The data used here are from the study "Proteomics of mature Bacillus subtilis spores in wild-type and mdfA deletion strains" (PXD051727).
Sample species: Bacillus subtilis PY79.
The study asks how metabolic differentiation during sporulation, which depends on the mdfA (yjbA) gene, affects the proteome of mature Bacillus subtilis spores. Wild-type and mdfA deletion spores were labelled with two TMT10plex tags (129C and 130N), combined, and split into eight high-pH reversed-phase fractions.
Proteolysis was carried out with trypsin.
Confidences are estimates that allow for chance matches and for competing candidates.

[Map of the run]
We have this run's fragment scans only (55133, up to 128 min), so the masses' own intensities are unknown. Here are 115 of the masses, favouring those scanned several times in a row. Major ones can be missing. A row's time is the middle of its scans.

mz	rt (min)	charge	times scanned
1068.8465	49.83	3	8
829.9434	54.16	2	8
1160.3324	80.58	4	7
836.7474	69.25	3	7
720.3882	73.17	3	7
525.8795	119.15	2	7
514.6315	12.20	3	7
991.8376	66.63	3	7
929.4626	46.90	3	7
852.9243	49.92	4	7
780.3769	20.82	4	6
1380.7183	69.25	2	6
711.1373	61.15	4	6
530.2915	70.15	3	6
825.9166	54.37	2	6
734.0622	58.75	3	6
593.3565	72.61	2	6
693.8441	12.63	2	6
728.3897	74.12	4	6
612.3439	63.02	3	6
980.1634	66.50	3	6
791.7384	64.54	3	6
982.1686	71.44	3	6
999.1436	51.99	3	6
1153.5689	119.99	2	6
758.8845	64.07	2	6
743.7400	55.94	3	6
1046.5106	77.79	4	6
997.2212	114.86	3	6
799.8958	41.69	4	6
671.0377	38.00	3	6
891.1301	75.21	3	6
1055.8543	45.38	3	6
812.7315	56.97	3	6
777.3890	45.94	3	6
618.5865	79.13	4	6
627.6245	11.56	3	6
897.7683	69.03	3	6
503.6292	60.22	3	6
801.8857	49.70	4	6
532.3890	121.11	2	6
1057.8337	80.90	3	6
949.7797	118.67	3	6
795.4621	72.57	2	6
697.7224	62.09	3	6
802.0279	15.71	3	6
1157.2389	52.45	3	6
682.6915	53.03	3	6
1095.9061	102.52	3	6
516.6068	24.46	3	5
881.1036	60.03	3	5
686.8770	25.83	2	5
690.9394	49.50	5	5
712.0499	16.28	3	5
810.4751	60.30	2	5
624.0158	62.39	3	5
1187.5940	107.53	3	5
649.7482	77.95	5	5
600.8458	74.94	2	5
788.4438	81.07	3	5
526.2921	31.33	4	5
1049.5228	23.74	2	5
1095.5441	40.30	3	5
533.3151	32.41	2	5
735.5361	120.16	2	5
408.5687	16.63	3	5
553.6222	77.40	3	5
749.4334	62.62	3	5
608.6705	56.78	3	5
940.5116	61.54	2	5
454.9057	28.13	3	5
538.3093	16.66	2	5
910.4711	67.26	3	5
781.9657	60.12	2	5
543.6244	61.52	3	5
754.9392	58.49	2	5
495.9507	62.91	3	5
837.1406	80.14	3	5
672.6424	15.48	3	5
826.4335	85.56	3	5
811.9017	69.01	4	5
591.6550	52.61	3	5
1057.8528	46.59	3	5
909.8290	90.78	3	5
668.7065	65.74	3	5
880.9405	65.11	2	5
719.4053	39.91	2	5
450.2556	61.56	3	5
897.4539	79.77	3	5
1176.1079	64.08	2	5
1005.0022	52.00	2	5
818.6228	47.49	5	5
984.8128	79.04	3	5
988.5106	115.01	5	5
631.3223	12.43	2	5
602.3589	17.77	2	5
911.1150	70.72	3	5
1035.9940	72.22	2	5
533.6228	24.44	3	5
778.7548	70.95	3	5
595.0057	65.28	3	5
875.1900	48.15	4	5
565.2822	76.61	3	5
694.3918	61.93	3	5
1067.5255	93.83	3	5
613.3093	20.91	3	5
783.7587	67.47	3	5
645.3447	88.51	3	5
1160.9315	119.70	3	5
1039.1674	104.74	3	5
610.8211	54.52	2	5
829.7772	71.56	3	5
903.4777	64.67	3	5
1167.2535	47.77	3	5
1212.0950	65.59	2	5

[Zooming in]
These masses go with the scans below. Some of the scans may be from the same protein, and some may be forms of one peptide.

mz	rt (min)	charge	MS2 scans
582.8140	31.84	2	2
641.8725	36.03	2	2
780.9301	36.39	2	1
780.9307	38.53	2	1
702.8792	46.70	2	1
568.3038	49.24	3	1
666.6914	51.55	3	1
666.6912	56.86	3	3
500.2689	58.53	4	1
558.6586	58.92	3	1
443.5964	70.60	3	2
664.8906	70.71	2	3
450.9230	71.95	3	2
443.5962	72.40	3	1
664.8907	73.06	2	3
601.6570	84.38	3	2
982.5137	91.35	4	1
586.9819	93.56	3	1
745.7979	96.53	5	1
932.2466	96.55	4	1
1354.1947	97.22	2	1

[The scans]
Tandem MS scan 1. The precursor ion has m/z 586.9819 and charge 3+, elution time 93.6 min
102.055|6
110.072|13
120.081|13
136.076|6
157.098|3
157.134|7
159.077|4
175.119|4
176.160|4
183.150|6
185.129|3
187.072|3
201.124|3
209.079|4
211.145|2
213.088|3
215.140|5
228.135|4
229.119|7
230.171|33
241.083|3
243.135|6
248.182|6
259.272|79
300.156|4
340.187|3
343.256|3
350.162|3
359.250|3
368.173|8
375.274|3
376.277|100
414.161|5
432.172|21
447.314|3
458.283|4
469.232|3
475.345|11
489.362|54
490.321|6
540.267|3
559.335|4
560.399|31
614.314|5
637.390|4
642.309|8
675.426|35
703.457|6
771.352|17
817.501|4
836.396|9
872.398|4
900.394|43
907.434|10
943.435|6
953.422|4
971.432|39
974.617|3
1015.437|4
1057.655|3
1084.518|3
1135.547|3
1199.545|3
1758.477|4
Peak annotations: y1 = 376.277; y2 = 489.362; y3 = 560.399; y4 = 675.426; b3 = 432.172; b5 = 642.309; b6 = 771.352; b7 = 900.394; b8 = 971.432; b9 = 1084.518; b10 = 1199.545; y1-NH3 = 359.250; b3-CH4SO = 368.173; b3-H2O = 414.161; b7-CH4SO = 836.396; b8-CH4SO = 907.434; b8-H2O = 953.422; b10-CH4SO = 1135.547; a5 = 614.314; a7 = 872.398; a8 = 943.435; internal AL-CO = 157.134; internal DA-CO = 159.077; internal PI-CO = 183.150; internal AL = 185.129; internal DA = 187.072; internal LD-CO = 201.124; internal PI = 211.145; internal IE-CO = 215.140; internal LD = 229.119; internal IE = 243.135; internal ALD = 300.156; internal PIE = 340.187; internal PIEE = 469.232; internal PIEEA = 540.267; immonium E = 102.055; immonium H = 110.072; immonium F = 120.081; whole tag = 230.171
Proposed peptide: M(ox)FHPIEEALDALK(tmt), probability 0.98
Protein: Riboflavin biosynthesis protein RibBA (ribBA, P17620)

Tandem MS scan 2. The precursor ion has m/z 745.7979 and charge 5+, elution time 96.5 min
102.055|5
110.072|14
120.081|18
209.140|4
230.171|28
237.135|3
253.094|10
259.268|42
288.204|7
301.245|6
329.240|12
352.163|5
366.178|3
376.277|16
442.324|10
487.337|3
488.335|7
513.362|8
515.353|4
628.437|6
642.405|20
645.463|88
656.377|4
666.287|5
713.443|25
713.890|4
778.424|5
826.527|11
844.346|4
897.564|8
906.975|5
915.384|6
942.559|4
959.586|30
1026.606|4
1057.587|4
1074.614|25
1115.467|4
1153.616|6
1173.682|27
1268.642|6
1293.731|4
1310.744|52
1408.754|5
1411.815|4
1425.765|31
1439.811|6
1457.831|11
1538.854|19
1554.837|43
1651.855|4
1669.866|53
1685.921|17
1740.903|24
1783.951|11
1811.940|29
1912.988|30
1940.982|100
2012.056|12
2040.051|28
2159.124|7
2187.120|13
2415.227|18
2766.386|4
Peak annotations: y1 = 376.277; y3 = 645.463; y6 = 959.586; y7 = 1074.614; y8 = 1173.682; y10 = 1425.765; y11 = 1538.854; y12 = 1685.921; b1 = 329.240; b2 = 442.324; b3 = 513.362; b4 = 642.405; b5 = 713.443; b6 = 826.527; b7 = 897.564; b8 = 1026.606; b12 = 1439.811; b13 = 1554.837; b14 = 1669.866; b15 = 1740.903; b16 = 1811.940; b17 = 1940.982; b18 = 2040.051; b19 = 2187.120; b21 = 2415.227; b24 = 2766.386; y2-NH3 = 515.353; y3-NH3 = 628.437; y6-NH3 = 942.559; y7-NH3 = 1057.587; y10-NH3 = 1408.754; b11-NH3 = 1293.731; b14-H2O = 1651.855; a1 = 301.245; a12 = 1411.815; a16 = 1783.951; a17 = 1912.988; a18 = 2012.056; a19 = 2159.124; internal HV-CO = 209.140; internal HV = 237.135; internal DH = 253.094; internal DHV = 352.163; internal IDH = 366.178; immonium E = 102.055; immonium H = 110.072; immonium F = 120.081; whole tag = 230.171
Proposed peptide: (tmt)-VLAEAIAEGAREN(deam)DAAEVFIDHVDQADIRK(tmt), probability 0.90
Protein: Uncharacterized protein YhcB (yhcB, P54586)

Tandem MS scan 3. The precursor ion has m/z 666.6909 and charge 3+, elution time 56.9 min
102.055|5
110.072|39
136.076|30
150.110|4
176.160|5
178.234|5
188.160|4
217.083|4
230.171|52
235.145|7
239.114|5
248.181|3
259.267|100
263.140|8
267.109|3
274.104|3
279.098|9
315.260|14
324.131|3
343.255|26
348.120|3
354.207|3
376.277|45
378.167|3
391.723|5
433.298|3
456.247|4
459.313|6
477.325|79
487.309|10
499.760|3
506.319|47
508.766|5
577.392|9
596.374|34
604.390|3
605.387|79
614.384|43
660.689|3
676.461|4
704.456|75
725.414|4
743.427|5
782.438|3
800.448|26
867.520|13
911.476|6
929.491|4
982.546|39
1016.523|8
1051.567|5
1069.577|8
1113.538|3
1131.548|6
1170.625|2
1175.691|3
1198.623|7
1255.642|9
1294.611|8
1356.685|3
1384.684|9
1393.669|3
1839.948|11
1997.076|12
Peak annotations: y1 = 376.277; y2 = 477.325; y3 = 614.384; y4 = 743.427; y5 = 800.448; y6 = 929.491; y7 = 1016.523; y7++ = 508.766; y8 = 1131.548; y9 = 1294.611; b1 = 343.255; b2 = 506.319; b3 = 605.387; b4 = 704.456; b5 = 867.520; b6 = 982.546; b7 = 1069.577; b8 = 1198.623; b9 = 1255.642; b10 = 1384.684; y2-H2O = 459.313; y3-H2O = 596.374; y4-H2O = 725.414; y5-H2O = 782.438; y5-H2O++ = 391.723; y6-H2O = 911.476; y6-H2O++ = 456.247; y7-H2O++ = 499.760; y8-H2O = 1113.538; b7-H2O = 1051.567; a1 = 315.260; a3 = 577.392; a4 = 676.461; a8 = 1170.625; a10 = 1356.685; precursor-H2O+++ = 660.689; internal SE = 217.083; internal YV-CO = 235.145; internal HT = 239.114; internal YV = 263.140; internal EH = 267.109; internal SEG = 274.104; internal YD = 279.098; internal GEH = 324.131; internal VYD = 378.167; immonium E = 102.055; immonium H = 110.072; immonium Y = 136.076; whole tag = 230.171
Proposed peptide: (tmt)-IYVVYDSEGEHTK(tmt), probability 0.99
Protein: Uncharacterized protein YhcB (yhcB, P54586)

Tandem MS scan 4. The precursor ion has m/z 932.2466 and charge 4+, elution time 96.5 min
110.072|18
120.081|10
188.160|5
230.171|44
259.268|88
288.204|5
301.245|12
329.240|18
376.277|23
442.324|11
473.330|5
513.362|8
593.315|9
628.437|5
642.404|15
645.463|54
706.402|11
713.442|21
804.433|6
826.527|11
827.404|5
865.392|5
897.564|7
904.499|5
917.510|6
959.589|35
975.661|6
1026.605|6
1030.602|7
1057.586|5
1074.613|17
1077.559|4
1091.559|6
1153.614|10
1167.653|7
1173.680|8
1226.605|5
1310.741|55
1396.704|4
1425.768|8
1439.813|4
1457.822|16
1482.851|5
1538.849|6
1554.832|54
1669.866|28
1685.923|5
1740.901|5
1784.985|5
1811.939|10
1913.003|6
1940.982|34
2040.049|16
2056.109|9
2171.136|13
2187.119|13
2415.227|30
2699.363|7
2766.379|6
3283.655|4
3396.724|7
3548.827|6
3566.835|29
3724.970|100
Peak annotations: y1 = 376.277; y3 = 645.463; y6 = 959.589; y7 = 1074.613; y8 = 1173.680; y10 = 1425.768; y11 = 1538.849; y12 = 1685.923; y13 = 1784.985; y16 = 2056.109; y17 = 2171.136; y22 = 2699.363; y28 = 3283.655; y29 = 3396.724; b1 = 329.240; b2 = 442.324; b3 = 513.362; b4 = 642.404; b5 = 713.442; b6 = 826.527; b7 = 897.564; b8 = 1026.605; b12 = 1439.813; b13 = 1554.832; b14 = 1669.866; b15 = 1740.901; b16 = 1811.939; b17 = 1940.982; b18 = 2040.049; b19 = 2187.119; b21 = 2415.227; b24 = 2766.379; y3-NH3 = 628.437; y7-NH3 = 1057.586; y17-NH3++ = 1077.559; a1 = 301.245; precursor = 3724.970; immonium H = 110.072; immonium F = 120.081; whole tag = 230.171
Proposed peptide: (tmt)-VLAEAIAEGAREN(deam)DAAEVFIDHVDQADIRK(tmt) as its M+1 isotope, probability 0.90
Protein: Uncharacterized protein YhcB (yhcB, P54586)

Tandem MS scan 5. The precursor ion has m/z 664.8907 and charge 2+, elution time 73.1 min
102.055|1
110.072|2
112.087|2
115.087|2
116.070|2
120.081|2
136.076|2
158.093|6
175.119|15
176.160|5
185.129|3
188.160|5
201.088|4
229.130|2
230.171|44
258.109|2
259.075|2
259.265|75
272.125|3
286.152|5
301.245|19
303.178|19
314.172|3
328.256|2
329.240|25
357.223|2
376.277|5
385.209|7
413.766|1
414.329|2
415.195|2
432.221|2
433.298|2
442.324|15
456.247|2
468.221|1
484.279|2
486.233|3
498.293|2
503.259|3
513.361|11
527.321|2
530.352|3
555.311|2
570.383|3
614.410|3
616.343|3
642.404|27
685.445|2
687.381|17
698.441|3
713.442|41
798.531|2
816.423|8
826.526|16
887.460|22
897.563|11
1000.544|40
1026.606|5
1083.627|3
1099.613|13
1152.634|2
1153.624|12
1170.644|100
Relative to scan 2, the neutral mass is about 2396.19 Da lighter. The peaks in common include that scan's b1, b2, b3, b4, b5, b6, b7 and b8.
Peak annotations: y1 = 175.119; y3 = 303.178; y4 = 432.221; y5 = 503.259; y6 = 616.343; y7 = 687.381; y8 = 816.423; y9 = 887.460; y10 = 1000.544; b1 = 329.240; b2 = 442.324; b3 = 513.361; b4 = 642.404; b5 = 713.442; b6 = 826.526; b7 = 897.563; b8 = 1026.606; b9 = 1083.627; y1-NH3 = 158.093; y2-NH3 = 229.130; y3-NH3 = 286.152; y4-NH3 = 415.195; y5-NH3 = 486.233; a1 = 301.245; a2 = 414.329; a4 = 614.410; a5 = 685.445; a6 = 798.531; internal LA = 185.129; internal AE = 201.088; internal AEG = 258.109; internal AEA = 272.125; internal LAE = 314.172; internal LAEA = 385.209; immonium E = 102.055; immonium R-NH3 = 112.087; whole tag = 230.171
Proposed peptide: (tmt)-VLAEAIAEGAR, probability 0.99
Protein: Uncharacterized protein YhcB (yhcB, P54586)

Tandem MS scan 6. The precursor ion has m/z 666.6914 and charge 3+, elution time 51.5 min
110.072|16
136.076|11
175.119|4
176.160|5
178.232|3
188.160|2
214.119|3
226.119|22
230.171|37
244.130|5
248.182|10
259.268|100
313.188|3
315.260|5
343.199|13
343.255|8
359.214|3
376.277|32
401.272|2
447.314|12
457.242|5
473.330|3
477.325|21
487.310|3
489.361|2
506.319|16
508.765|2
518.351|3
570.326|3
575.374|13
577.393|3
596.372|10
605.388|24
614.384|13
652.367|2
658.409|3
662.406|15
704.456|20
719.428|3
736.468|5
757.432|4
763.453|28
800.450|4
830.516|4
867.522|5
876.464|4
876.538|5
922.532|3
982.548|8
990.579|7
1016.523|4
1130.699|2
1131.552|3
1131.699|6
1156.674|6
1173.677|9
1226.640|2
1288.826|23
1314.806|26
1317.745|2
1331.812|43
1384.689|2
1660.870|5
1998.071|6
Same precursor as scan 3, but 5 min earlier. The peaks in common include that scan's b10, y1, y2, y3, y5, y7, y7++ and y8.
Peak annotations: y1 = 376.277; y2 = 477.325; y3 = 614.384; y5 = 800.450; y7 = 1016.523; y7++ = 508.765; y8 = 1131.552; b1 = 343.255; b2 = 506.319; b3 = 605.388; b4 = 704.456; b5 = 867.522; b6 = 982.548; b10 = 1384.689; y3-H2O = 596.372; a1 = 315.260; a3 = 577.393; precursor = 1998.071; immonium H = 110.072; immonium Y = 136.076; whole tag = 230.171
Proposed peptide: (tmt)-IYVVYDSEGEHTK(tmt), probability 0.99
Protein: Uncharacterized protein YhcB (yhcB, P54586)

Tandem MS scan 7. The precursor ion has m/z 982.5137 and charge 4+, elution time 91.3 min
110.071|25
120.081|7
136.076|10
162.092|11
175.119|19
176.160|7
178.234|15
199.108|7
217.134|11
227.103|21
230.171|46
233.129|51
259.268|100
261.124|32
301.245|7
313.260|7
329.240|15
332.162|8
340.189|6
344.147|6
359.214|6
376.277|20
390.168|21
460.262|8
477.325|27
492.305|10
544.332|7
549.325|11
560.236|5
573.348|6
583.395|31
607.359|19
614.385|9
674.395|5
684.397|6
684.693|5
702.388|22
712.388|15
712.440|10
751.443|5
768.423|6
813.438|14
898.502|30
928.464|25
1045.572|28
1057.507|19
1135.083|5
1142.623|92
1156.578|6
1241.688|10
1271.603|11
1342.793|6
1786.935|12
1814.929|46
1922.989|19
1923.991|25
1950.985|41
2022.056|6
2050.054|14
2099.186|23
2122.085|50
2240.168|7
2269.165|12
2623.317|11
Peak annotations: y1 = 175.119; y5 = 583.395; y6 = 712.440; y8 = 898.502; y9 = 1045.572; y10 = 1142.623; y11 = 1241.688; b1 = 329.240; b2 = 492.305; b3 = 549.325; b4 = 712.388; b5 = 813.438; b14 = 2050.054; a1 = 301.245; a4 = 684.397; internal EVD = 344.147; internal GK(tmt)E = 544.332; internal PFGEE = 560.236; immonium H = 110.071; immonium F = 120.081; immonium Y = 136.076; whole tag = 230.171
Proposed peptide: (tmt)-VYGYTNEVDGK(tmt)EHVAFVM(ox)GDVPFGEEPVLVR, probability 0.90
Protein: Riboflavin biosynthesis protein RibBA (ribBA, P17620)

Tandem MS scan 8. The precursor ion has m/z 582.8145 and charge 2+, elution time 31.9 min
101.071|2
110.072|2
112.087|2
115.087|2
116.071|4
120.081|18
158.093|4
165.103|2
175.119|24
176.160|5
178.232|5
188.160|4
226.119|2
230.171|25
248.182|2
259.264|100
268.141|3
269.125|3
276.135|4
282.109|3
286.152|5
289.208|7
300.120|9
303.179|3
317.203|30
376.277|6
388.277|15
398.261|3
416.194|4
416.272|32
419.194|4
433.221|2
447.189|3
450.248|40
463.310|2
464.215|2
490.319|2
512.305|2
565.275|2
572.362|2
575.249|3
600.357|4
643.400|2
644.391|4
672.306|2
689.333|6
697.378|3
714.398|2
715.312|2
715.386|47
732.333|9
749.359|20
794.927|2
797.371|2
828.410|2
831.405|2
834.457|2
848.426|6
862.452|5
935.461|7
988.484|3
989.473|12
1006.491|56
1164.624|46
Peak annotations: y1 = 175.119; y2 = 303.179; y3 = 450.248; y4 = 565.275; y6 = 749.359; y7 = 848.426; b1 = 317.203; b2 = 416.272; b4 = 600.357; b5 = 715.386; b6 = 862.452; y1-NH3 = 158.093; y2-NH3 = 286.152; y3-NH3 = 433.221; y6-NH3 = 732.333; y7-NH3 = 831.405; b2-H2O = 398.261; b5-H2O = 697.378; a1 = 289.208; a2 = 388.277; a4 = 572.362; a6 = 834.457; precursor = 1164.624; internal FQ = 276.135; internal PSD-H2O = 282.109; internal PSD = 300.120; internal PSDF = 447.189; internal PSDFQ = 575.249; immonium Q = 101.071; immonium R-NH3 = 112.087; immonium F = 120.081; whole tag = 230.171
Proposed peptide: (tmt)-SVPSDFQR, probability 0.99
Protein: Riboflavin biosynthesis protein RibBA (ribBA, P17620)

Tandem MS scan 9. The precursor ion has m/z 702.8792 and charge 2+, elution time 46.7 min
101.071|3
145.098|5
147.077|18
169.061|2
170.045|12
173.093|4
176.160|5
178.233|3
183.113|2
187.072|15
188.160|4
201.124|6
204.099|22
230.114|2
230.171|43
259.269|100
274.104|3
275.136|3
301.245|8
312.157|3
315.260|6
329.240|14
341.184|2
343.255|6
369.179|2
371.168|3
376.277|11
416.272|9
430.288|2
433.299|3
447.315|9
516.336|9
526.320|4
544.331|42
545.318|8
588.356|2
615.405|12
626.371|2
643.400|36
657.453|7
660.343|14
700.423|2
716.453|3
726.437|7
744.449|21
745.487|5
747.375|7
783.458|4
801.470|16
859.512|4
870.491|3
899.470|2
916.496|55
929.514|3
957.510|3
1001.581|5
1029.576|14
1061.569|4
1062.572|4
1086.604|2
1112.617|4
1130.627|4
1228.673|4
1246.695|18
Peak annotations: y1 = 147.077; y2 = 204.099; y3 = 275.136; b1 = 329.240; b2 = 416.272; b3 = 544.331; b4 = 643.400; b5 = 744.449; b6 = 801.470; b7 = 916.496; b8 = 1029.576; b9 = 1130.627; y2-NH3 = 187.072; b3-H2O = 526.320; b4-NH3 = 626.371; b5-H2O = 726.437; b6-H2O = 783.458; b7-NH3 = 899.470; b9-H2O = 1112.617; a1 = 301.245; a3 = 516.336; a4 = 615.405; a5 = 716.453; a8 = 1001.581; internal TA-CO = 145.098; internal TA = 173.093; internal VT-H2O = 183.113; internal VT = 201.124; internal TAG = 230.114; internal TGN(deam) = 274.104; immonium Q = 101.071; whole tag = 230.171
Proposed peptide: (tmt)-VSQVTGN(deam)LTAGQ, probability 0.99
Protein: Uncharacterized protein YhcB (yhcB, P54586)

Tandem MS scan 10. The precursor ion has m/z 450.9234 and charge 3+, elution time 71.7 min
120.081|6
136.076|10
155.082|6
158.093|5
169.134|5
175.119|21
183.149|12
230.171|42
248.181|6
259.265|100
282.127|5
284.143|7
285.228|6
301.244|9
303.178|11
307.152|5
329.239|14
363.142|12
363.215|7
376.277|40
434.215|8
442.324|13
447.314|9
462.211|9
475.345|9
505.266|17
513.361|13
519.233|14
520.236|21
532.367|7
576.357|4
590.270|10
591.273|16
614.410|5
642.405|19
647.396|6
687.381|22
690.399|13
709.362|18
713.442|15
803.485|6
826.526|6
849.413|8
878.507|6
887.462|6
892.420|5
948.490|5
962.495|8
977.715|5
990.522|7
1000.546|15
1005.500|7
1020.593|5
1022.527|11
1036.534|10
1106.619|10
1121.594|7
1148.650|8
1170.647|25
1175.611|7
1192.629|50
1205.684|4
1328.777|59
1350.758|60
Against scan 5, the neutral mass is about 21.98 Da heavier. Shared peaks include that scan's b1, b2, b3, b4, b5, b6, y1 and y3. Shifted by that mass: scan 5's y7 to 709.362, y10 to 1022.527.
Peak annotations: y1 = 175.119; y3 = 303.178; y7 = 709.362; y10 = 1022.527; b1 = 329.239; b2 = 442.324; b3 = 513.361; b4 = 642.405; b5 = 713.442; b6 = 826.526; y1-NH3 = 158.093; y9-NH3 = 892.420; y10-NH3 = 1005.500; a1 = 301.244; a4 = 614.410; precursor = 1350.758; whole tag = 230.171
Proposed peptide: (tmt)-VLAEAIAEGAR plus a sodium ion in place of a proton (+21.982 Da), site not determined, probability 0.90
Protein: Uncharacterized protein YhcB (yhcB, P54586)

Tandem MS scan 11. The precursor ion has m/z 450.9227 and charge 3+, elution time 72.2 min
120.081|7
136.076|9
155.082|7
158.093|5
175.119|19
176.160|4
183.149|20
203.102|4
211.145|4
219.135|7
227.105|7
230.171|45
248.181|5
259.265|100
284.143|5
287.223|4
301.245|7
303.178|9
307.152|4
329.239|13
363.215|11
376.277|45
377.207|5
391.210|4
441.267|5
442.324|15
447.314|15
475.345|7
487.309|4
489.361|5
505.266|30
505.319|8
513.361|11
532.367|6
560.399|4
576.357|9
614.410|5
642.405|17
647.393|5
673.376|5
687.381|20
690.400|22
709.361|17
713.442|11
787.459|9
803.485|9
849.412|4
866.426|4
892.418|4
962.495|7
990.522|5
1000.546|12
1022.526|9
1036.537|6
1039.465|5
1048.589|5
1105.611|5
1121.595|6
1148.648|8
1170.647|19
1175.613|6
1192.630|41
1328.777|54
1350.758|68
Same precursor as scan 10. The peaks in common include that scan's b2, b3, b4, b5, y1, y3, y7 and y10.
Peak annotations: y1 = 175.119; y3 = 303.178; y7 = 709.361; y10 = 1022.526; b1 = 329.239; b2 = 442.324; b3 = 513.361; b4 = 642.405; b5 = 713.442; b8 = 1048.589; b9 = 1105.611; y1-NH3 = 158.093; y9-NH3 = 892.418; a1 = 301.245; a4 = 614.410; precursor = 1350.758; whole tag = 230.171
Proposed peptide: (tmt)-VLAEAIAEGAR + a sodium ion in place of a proton (+21.982 Da) (site open), probability 0.90
Protein: Uncharacterized protein YhcB (yhcB, P54586)

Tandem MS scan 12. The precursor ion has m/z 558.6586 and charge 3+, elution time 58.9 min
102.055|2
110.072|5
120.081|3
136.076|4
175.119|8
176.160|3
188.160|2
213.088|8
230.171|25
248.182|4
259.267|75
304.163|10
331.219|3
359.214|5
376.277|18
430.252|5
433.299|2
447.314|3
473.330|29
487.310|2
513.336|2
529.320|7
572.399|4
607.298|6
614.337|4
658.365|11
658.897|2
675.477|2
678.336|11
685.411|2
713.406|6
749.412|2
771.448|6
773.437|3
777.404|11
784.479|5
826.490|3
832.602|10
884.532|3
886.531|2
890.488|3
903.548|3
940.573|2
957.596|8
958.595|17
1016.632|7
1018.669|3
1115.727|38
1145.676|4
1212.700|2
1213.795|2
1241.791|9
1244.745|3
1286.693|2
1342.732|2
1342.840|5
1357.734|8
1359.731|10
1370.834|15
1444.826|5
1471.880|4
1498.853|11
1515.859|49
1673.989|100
Peak annotations: y1 = 376.277; y2 = 473.330; y3 = 572.399; y5 = 784.479; b1 = 331.219; b3 = 607.298; b4 = 678.336; b5 = 777.404; b6 = 890.488; b4-CH4SO = 614.337; b5-CH4SO = 713.406; b6-CH4SO = 826.490; a5 = 749.412; immonium E = 102.055; whole tag = 230.171
Proposed peptide: (tmt)-TM(ox)EAVLPDVPK(tmt), probability 0.90
Protein: Probable glycolate oxidase iron-sulfur subunit (glcF, P94534)
Further peaks fit a co-eluting peptide: (tmt)-EAVEILK(tmt)EER/3 at m/z 558.66, with y1 = 175.119; y2 = 304.163; b2 = 430.252; b3 = 529.320; b4 = 658.365; b5 = 771.448; b6 = 884.532; y5 = 903.548; y6 = 1016.632; y7 = 1145.676; b7 = 1241.791; y8 = 1244.745; b8 = 1370.834

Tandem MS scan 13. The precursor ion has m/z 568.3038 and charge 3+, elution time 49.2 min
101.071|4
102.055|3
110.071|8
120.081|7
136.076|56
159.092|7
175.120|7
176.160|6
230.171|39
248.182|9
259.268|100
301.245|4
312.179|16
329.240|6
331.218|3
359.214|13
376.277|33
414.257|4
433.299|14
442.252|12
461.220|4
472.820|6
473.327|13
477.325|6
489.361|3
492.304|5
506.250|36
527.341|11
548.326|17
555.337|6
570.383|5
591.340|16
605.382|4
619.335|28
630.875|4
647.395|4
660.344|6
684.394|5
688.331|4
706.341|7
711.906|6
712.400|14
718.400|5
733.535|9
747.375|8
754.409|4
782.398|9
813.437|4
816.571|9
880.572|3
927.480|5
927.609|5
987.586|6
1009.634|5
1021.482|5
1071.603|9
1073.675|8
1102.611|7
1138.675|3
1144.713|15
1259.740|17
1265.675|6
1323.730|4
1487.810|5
Against scan 7, the neutral mass is about 2224.14 Da lighter. Shared peaks include that scan's b1, b2 and b5.
Peak annotations: y1 = 376.277; y2 = 433.299; y3 = 548.326; y4 = 647.395; b1 = 329.240; b2 = 492.304; b5 = 813.437; b6 = 927.480; a1 = 301.245; immonium E = 102.055; immonium Y = 136.076; whole tag = 230.171
Proposed peptide: (tmt)-VYGYTNEVDGK(tmt), probability 0.90
Protein: Riboflavin biosynthesis protein RibBA (ribBA, P17620)

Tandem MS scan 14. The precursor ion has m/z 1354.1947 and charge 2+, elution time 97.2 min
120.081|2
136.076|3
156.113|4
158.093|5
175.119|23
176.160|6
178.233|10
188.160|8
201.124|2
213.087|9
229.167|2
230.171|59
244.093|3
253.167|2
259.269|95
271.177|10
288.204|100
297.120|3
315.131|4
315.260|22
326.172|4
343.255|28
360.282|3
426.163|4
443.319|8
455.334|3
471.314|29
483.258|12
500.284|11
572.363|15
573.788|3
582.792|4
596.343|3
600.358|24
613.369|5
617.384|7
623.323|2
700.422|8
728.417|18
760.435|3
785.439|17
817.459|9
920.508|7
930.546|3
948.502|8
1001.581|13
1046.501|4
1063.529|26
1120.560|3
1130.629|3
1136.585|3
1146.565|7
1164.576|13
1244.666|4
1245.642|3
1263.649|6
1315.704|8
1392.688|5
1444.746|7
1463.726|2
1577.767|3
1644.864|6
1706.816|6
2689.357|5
Peak annotations: y1 = 175.119; y2 = 288.204; y4 = 500.284; y5 = 613.369; y6 = 760.435; y7 = 817.459; y8 = 930.546; y9 = 1001.581; y10 = 1130.629; y11 = 1244.666; y12 = 1315.704; y13 = 1444.746; y15 = 1644.864; b1 = 343.255; b2 = 471.314; b3 = 600.358; b4 = 728.417; b5 = 785.439; b6 = 948.502; b7 = 1063.529; b8 = 1164.576; b9 = 1263.649; b10 = 1392.688; b11 = 1463.726; b12 = 1577.767; b13 = 1706.816; y1-NH3 = 158.093; y2-NH3 = 271.177; y4-NH3 = 483.258; y5-NH3 = 596.343; b7-NH3 = 1046.501; b8-H2O = 1146.565; b9-H2O = 1245.642; a1 = 315.260; a2 = 443.319; a3 = 572.363; a4 = 700.422; a6 = 920.508; a8 = 1136.585; internal TV = 201.124; internal PD = 213.087; internal NE = 244.093; internal EQG-H2O = 297.120; internal EQG = 315.131; internal LPD = 326.172; immonium F = 120.081; immonium Y = 136.076; whole tag = 230.171
Proposed peptide: (tmt)-LQEQGYDTVEANEALGFLPDLR, probability 0.99
Protein: Riboflavin biosynthesis protein RibBA (ribBA, P17620)

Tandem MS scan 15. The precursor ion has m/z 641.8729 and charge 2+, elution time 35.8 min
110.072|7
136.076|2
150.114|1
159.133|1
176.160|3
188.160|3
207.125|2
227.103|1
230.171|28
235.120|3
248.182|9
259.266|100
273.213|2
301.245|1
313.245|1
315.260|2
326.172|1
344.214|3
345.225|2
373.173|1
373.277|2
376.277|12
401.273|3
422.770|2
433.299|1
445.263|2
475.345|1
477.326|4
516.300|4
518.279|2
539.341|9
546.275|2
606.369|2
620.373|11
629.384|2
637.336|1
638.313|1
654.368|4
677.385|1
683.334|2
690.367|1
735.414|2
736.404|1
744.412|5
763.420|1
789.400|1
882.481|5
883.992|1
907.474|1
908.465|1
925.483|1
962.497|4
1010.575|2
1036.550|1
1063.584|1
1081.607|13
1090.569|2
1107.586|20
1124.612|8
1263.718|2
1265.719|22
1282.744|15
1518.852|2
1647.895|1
Peak annotations: none
Proposed peptide: no confident match

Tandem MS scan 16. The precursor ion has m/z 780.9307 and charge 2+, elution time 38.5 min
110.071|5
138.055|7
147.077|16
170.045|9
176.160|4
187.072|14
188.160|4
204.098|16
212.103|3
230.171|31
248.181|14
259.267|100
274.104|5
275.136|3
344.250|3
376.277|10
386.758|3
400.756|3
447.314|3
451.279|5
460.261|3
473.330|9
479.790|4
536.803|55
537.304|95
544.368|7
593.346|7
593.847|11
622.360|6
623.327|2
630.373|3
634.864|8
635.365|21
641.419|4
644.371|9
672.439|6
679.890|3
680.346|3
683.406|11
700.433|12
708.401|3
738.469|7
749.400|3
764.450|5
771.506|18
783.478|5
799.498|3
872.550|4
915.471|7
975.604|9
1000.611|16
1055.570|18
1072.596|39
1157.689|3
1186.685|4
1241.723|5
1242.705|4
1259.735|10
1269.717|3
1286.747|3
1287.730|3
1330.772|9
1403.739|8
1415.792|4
Against scan 9, the neutral mass is about 156.10 Da heavier. The peaks in common include that scan's y1, y2 and y3. Shifted by that mass: scan 9's b3 to 700.433 (b4 here), b4 to 799.498 (b5 here), b7 to 1072.596 (b8 here).
Peak annotations: y1 = 147.077; y2 = 204.098; y3 = 275.136; b4 = 700.433; b5 = 799.498; b8 = 1072.596; b8++ = 536.803; b9++ = 593.346; y2-NH3 = 187.072; b4-NH3 = 683.406; b8-NH3 = 1055.570; b10-H2O++ = 634.864; a4 = 672.439; a5 = 771.506; internal TGN(deam) = 274.104; whole tag = 230.171
Proposed peptide: (tmt)-RVSQVTGN(deam)LTAGQ, probability 0.98
Protein: Uncharacterized protein YhcB (yhcB, P54586)

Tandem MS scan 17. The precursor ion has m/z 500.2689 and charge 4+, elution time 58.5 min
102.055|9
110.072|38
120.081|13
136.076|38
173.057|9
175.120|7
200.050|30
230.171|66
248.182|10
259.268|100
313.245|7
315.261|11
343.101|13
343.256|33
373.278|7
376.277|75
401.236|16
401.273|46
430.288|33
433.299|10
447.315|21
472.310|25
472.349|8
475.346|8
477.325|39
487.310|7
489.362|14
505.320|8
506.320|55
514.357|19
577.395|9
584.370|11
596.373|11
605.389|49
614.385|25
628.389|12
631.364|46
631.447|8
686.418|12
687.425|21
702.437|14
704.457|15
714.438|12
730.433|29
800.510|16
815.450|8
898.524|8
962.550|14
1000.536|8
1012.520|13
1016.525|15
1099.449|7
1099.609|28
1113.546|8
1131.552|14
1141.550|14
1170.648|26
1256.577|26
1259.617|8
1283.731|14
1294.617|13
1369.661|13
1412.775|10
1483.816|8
Same neutral mass as scan 3, in a different charge state, but 2 min later. Recurring here: that scan's b3, b4, y1, y2, y3, y7, y8 and y9.
Peak annotations: y1 = 376.277; y2 = 477.325; y3 = 614.385; y7 = 1016.525; y8 = 1131.552; y9 = 1294.617; b1 = 343.256; b2 = 506.320; b3 = 605.389; b4 = 704.457; y3-H2O = 596.373; y8-H2O = 1113.546; a1 = 315.261; a3 = 577.395; immonium E = 102.055; immonium H = 110.072; immonium Y = 136.076; whole tag = 230.171
Proposed peptide: (tmt)-IYVVYDSEGEHTK(tmt), probability 0.99
Protein: Uncharacterized protein YhcB (yhcB, P54586)

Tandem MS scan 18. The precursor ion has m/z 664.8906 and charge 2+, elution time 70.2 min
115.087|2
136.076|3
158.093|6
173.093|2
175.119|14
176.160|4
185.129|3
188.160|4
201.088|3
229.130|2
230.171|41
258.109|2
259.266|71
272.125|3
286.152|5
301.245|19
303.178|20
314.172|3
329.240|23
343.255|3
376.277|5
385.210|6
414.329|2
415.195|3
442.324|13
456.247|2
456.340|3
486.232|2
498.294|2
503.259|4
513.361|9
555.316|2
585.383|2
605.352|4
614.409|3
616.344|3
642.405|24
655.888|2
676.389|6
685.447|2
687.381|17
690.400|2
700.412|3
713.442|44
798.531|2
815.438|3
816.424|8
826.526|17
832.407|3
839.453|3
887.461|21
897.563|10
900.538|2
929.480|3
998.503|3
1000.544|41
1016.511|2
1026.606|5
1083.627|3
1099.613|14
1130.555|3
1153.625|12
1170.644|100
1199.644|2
Same precursor as scan 5, but 3 min earlier. The peaks in common include that scan's y1, y3, y5, y6, y7, y8, y9 and y10.
Peak annotations: y1 = 175.119; y3 = 303.178; y5 = 503.259; y6 = 616.344; y7 = 687.381; y8 = 816.424; y9 = 887.461; y10 = 1000.544; b1 = 329.240; b2 = 442.324; b3 = 513.361; b4 = 642.405; b5 = 713.442; b6 = 826.526; b7 = 897.563; b8 = 1026.606; b9 = 1083.627; y1-NH3 = 158.093; y2-NH3 = 229.130; y3-NH3 = 286.152; y4-NH3 = 415.195; y5-NH3 = 486.232; a1 = 301.245; a2 = 414.329; a4 = 614.409; a5 = 685.447; a6 = 798.531; precursor-H2O++ = 655.888; internal AE-CO = 173.093; internal LA = 185.129; internal AE = 201.088; internal AEG = 258.109; internal AEA = 272.125; internal LAE = 314.172; internal LAEA = 385.210; whole tag = 230.171
Proposed peptide: (tmt)-VLAEAIAEGAR, probability 0.99
Protein: Uncharacterized protein YhcB (yhcB, P54586)

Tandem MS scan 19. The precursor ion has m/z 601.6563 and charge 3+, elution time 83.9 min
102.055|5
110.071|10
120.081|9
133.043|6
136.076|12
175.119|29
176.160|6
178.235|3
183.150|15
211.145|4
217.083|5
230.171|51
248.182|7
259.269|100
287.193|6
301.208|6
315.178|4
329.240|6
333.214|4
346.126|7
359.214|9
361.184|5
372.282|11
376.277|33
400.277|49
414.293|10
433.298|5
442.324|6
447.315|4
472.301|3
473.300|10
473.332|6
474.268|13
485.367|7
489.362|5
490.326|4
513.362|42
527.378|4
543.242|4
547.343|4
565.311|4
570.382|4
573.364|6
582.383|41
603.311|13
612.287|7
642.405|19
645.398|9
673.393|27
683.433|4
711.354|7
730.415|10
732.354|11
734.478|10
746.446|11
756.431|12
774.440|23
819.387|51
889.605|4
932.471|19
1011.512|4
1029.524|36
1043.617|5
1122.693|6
Peak annotations: y1 = 175.119; y3 = 361.184; y4 = 474.268; y5 = 603.311; y6 = 732.354; y7 = 819.387; y8 = 932.471; y9 = 1029.524; b1 = 287.193; b2 = 400.277; b3 = 513.362; b4 = 673.393; b5 = 774.440; y9-H2O = 1011.512; b5-H2O = 756.431; a2 = 372.282; a3 = 485.367; a4 = 645.398; a5 = 746.446; internal PL-CO = 183.150; internal PL = 211.145; internal SE = 217.083; internal SEE = 346.126; immonium E = 102.055; immonium C(cam) = 133.043; whole tag = 230.171
Proposed peptide: (tmt)-GLIC(cam)TPLSEEIADR, probability 0.99
Protein: Riboflavin biosynthesis protein RibBA (ribBA, P17620)

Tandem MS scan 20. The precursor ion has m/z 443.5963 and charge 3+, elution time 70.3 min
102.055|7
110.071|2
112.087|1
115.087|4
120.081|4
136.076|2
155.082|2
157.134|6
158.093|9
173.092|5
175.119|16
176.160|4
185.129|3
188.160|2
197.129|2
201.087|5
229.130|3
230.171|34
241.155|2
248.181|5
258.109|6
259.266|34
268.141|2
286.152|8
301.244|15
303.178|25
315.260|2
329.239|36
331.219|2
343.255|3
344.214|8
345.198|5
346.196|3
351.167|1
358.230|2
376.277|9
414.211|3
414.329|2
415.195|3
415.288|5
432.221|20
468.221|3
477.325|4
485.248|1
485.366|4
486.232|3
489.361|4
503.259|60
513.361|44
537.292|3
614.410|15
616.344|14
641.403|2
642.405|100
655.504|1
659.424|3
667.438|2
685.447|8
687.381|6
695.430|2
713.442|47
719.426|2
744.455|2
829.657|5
The same neutral mass as scan 5, at another charge, but 3 min earlier. Shared peaks include scan 5's b4, b5, y1, y3, y4, y5, y6 and y7.
Peak annotations: y1 = 175.119; y3 = 303.178; y4 = 432.221; y5 = 503.259; y6 = 616.344; y7 = 687.381; b1 = 329.239; b3 = 513.361; b4 = 642.405; b5 = 713.442; y1-NH3 = 158.093; y2-NH3 = 229.130; y3-NH3 = 286.152; y4-H2O = 414.211; y4-NH3 = 415.195; y5-H2O = 485.248; y5-NH3 = 486.232; b5-H2O = 695.430; a1 = 301.244; a2 = 414.329; a3 = 485.366; a4 = 614.410; a5 = 685.447; internal LA-CO = 157.134; internal AE-CO = 173.092; internal LA = 185.129; internal AE = 201.087; internal AEG = 258.109; immonium E = 102.055; immonium R-NH3 = 112.087; whole tag = 230.171
Proposed peptide: (tmt)-VLAEAIAEGAR, probability 0.99
Protein: Uncharacterized protein YhcB (yhcB, P54586)

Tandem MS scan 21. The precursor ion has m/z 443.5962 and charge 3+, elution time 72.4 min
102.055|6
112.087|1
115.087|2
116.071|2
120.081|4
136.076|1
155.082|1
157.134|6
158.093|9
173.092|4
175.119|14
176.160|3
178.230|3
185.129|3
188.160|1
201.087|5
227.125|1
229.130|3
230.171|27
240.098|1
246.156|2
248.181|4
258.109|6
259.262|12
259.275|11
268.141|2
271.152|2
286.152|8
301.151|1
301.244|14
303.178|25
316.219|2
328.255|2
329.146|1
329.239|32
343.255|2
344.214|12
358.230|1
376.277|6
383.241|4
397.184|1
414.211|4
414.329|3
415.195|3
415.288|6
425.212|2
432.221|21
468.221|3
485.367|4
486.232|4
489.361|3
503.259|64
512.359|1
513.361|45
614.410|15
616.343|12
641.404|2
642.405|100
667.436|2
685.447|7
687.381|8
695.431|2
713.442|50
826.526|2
The same neutral mass as scan 5, at another charge. Recurring here: scan 5's b5, b6, y1, y3, y4, y5, y6 and y7.
Peak annotations: y1 = 175.119; y2 = 246.156; y3 = 303.178; y4 = 432.221; y5 = 503.259; y6 = 616.343; y7 = 687.381; b1 = 329.239; b3 = 513.361; b4 = 642.405; b5 = 713.442; b6 = 826.526; y1-NH3 = 158.093; y2-NH3 = 229.130; y3-NH3 = 286.152; y4-H2O = 414.211; y4-NH3 = 415.195; y5-NH3 = 486.232; b5-H2O = 695.431; a1 = 301.244; a2 = 414.329; a3 = 485.367; a4 = 614.410; a5 = 685.447; internal LA-CO = 157.134; internal AE-CO = 173.092; internal LA = 185.129; internal AE = 201.087; internal AEG-H2O = 240.098; internal AEG = 258.109; internal AEGA = 329.146; immonium E = 102.055; immonium R-NH3 = 112.087; whole tag = 230.171
Proposed peptide: (tmt)-VLAEAIAEGAR, probability 0.99
Protein: Uncharacterized protein YhcB (yhcB, P54586)

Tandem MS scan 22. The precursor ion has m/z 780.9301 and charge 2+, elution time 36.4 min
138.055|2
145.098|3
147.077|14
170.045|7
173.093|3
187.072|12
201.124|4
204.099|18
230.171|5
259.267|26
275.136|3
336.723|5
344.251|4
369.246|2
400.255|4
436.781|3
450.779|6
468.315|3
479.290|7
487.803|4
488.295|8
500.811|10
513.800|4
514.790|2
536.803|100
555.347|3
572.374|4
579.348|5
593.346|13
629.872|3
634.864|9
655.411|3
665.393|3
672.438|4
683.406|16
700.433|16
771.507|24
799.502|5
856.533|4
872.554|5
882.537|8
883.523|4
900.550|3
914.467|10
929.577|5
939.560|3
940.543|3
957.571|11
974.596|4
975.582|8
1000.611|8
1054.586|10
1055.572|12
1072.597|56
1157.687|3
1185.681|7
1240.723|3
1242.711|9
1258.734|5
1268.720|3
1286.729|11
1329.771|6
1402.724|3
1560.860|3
Same precursor as scan 16, but 2 min earlier. The peaks in common include that scan's b4, b5, b8, b8++, b9++, y1, y2 and y3.
Peak annotations: y1 = 147.077; y2 = 204.099; y3 = 275.136; b3 = 572.374; b4 = 700.433; b5 = 799.502; b6 = 900.550; b6++ = 450.779; b7 = 957.571; b7++ = 479.290; b8 = 1072.597; b8++ = 536.803; b9 = 1185.681; b9++ = 593.346; b10 = 1286.729; y2-NH3 = 187.072; b2-NH3 = 468.315; b3-NH3 = 555.347; b4-NH3 = 683.406; b6-H2O = 882.537; b6-NH3 = 883.523; b7-H2O = 939.560; b7-NH3 = 940.543; b8-H2O = 1054.586; b8-NH3 = 1055.572; b10-H2O = 1268.720; b10-H2O++ = 634.864; a4 = 672.438; a5 = 771.507; a6 = 872.554; a7 = 929.577; a9 = 1157.687; a10 = 1258.734; precursor = 1560.860; internal TA-CO = 145.098; internal TA = 173.093; internal VT = 201.124; whole tag = 230.171
Proposed peptide: (tmt)-RVSQVTGN(deam)LTAGQ, probability 0.99
Protein: Uncharacterized protein YhcB (yhcB, P54586)

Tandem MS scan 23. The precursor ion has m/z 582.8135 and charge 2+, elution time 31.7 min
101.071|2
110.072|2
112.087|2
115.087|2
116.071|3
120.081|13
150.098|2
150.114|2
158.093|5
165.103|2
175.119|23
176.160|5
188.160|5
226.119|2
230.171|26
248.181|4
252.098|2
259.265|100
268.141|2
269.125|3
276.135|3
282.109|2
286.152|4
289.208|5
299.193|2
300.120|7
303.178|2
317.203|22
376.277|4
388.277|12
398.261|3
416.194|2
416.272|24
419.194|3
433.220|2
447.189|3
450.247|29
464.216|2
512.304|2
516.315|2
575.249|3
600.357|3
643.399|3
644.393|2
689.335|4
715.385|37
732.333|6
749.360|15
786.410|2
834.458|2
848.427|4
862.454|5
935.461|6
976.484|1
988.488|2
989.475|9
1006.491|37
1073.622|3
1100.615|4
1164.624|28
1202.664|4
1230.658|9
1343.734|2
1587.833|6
Same precursor as scan 8 and at about the same time. Shared peaks include that scan's b4, b5, b6, y1, y2, y3, y6 and y7.
Peak annotations: y1 = 175.119; y2 = 303.178; y3 = 450.247; y6 = 749.360; y7 = 848.427; b1 = 317.203; b2 = 416.272; b4 = 600.357; b5 = 715.385; b6 = 862.454; y1-NH3 = 158.093; y2-NH3 = 286.152; y3-NH3 = 433.220; y6-NH3 = 732.333; b2-H2O = 398.261; a1 = 289.208; a2 = 388.277; a6 = 834.458; precursor = 1164.624; internal FQ = 276.135; internal PSD-H2O = 282.109; internal PSD = 300.120; internal PSDF = 447.189; internal PSDFQ = 575.249; immonium Q = 101.071; immonium R-NH3 = 112.087; immonium F = 120.081; whole tag = 230.171
Proposed peptide: (tmt)-SVPSDFQR, probability 0.99
Protein: Riboflavin biosynthesis protein RibBA (ribBA, P17620)

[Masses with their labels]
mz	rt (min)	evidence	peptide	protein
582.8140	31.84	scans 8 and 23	(tmt)-SVPSDFQR	ribBA
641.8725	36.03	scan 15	not assigned	-
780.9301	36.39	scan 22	(tmt)-RVSQVTGN(deam)LTAGQ	yhcB
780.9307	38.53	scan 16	(tmt)-RVSQVTGN(deam)LTAGQ	yhcB
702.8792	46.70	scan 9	(tmt)-VSQVTGN(deam)LTAGQ	yhcB
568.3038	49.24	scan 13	(tmt)-VYGYTNEVDGK(tmt)	ribBA
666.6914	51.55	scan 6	(tmt)-IYVVYDSEGEHTK(tmt)	yhcB
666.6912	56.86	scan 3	(tmt)-IYVVYDSEGEHTK(tmt)	yhcB
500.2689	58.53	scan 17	(tmt)-IYVVYDSEGEHTK(tmt)	yhcB
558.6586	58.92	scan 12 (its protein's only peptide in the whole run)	(tmt)-TM(ox)EAVLPDVPK(tmt)	glcF (rests on one peptide)
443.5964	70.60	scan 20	(tmt)-VLAEAIAEGAR	yhcB
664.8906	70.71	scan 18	(tmt)-VLAEAIAEGAR	yhcB
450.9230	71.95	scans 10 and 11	(tmt)-VLAEAIAEGAR with a sodium ion in place of a proton (+21.982 Da) (unlocalised)	yhcB
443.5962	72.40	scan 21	(tmt)-VLAEAIAEGAR	yhcB
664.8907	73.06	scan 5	(tmt)-VLAEAIAEGAR	yhcB
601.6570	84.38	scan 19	(tmt)-GLIC(cam)TPLSEEIADR	ribBA
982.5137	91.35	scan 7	(tmt)-VYGYTNEVDGK(tmt)EHVAFVM(ox)GDVPFGEEPVLVR	ribBA
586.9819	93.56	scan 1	M(ox)FHPIEEALDALK(tmt)	ribBA
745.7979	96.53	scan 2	(tmt)-VLAEAIAEGAREN(deam)DAAEVFIDHVDQADIRK(tmt)	yhcB
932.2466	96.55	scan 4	(tmt)-VLAEAIAEGAREN(deam)DAAEVFIDHVDQADIRK(tmt) as its M+1 isotope	yhcB
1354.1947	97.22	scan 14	(tmt)-LQEQGYDTVEANEALGFLPDLR	ribBA

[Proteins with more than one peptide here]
- Scans 1, 7, 8, 13, 14, 19 and 23: 6 peptides of Riboflavin biosynthesis protein RibBA (ribBA, P17620). These scans cover residues 1-13, 53-66, 114-121, 221-251 and 309-330 of its 398 residues.
- Scans 2, 3, 4, 5, 6, 9, 10, 11, 16, 17, 18, 20, 21 and 22: 5 peptides of Uncharacterized protein YhcB (yhcB, P54586). These scans cover residues 3-45 and 164-176 of its 176 residues.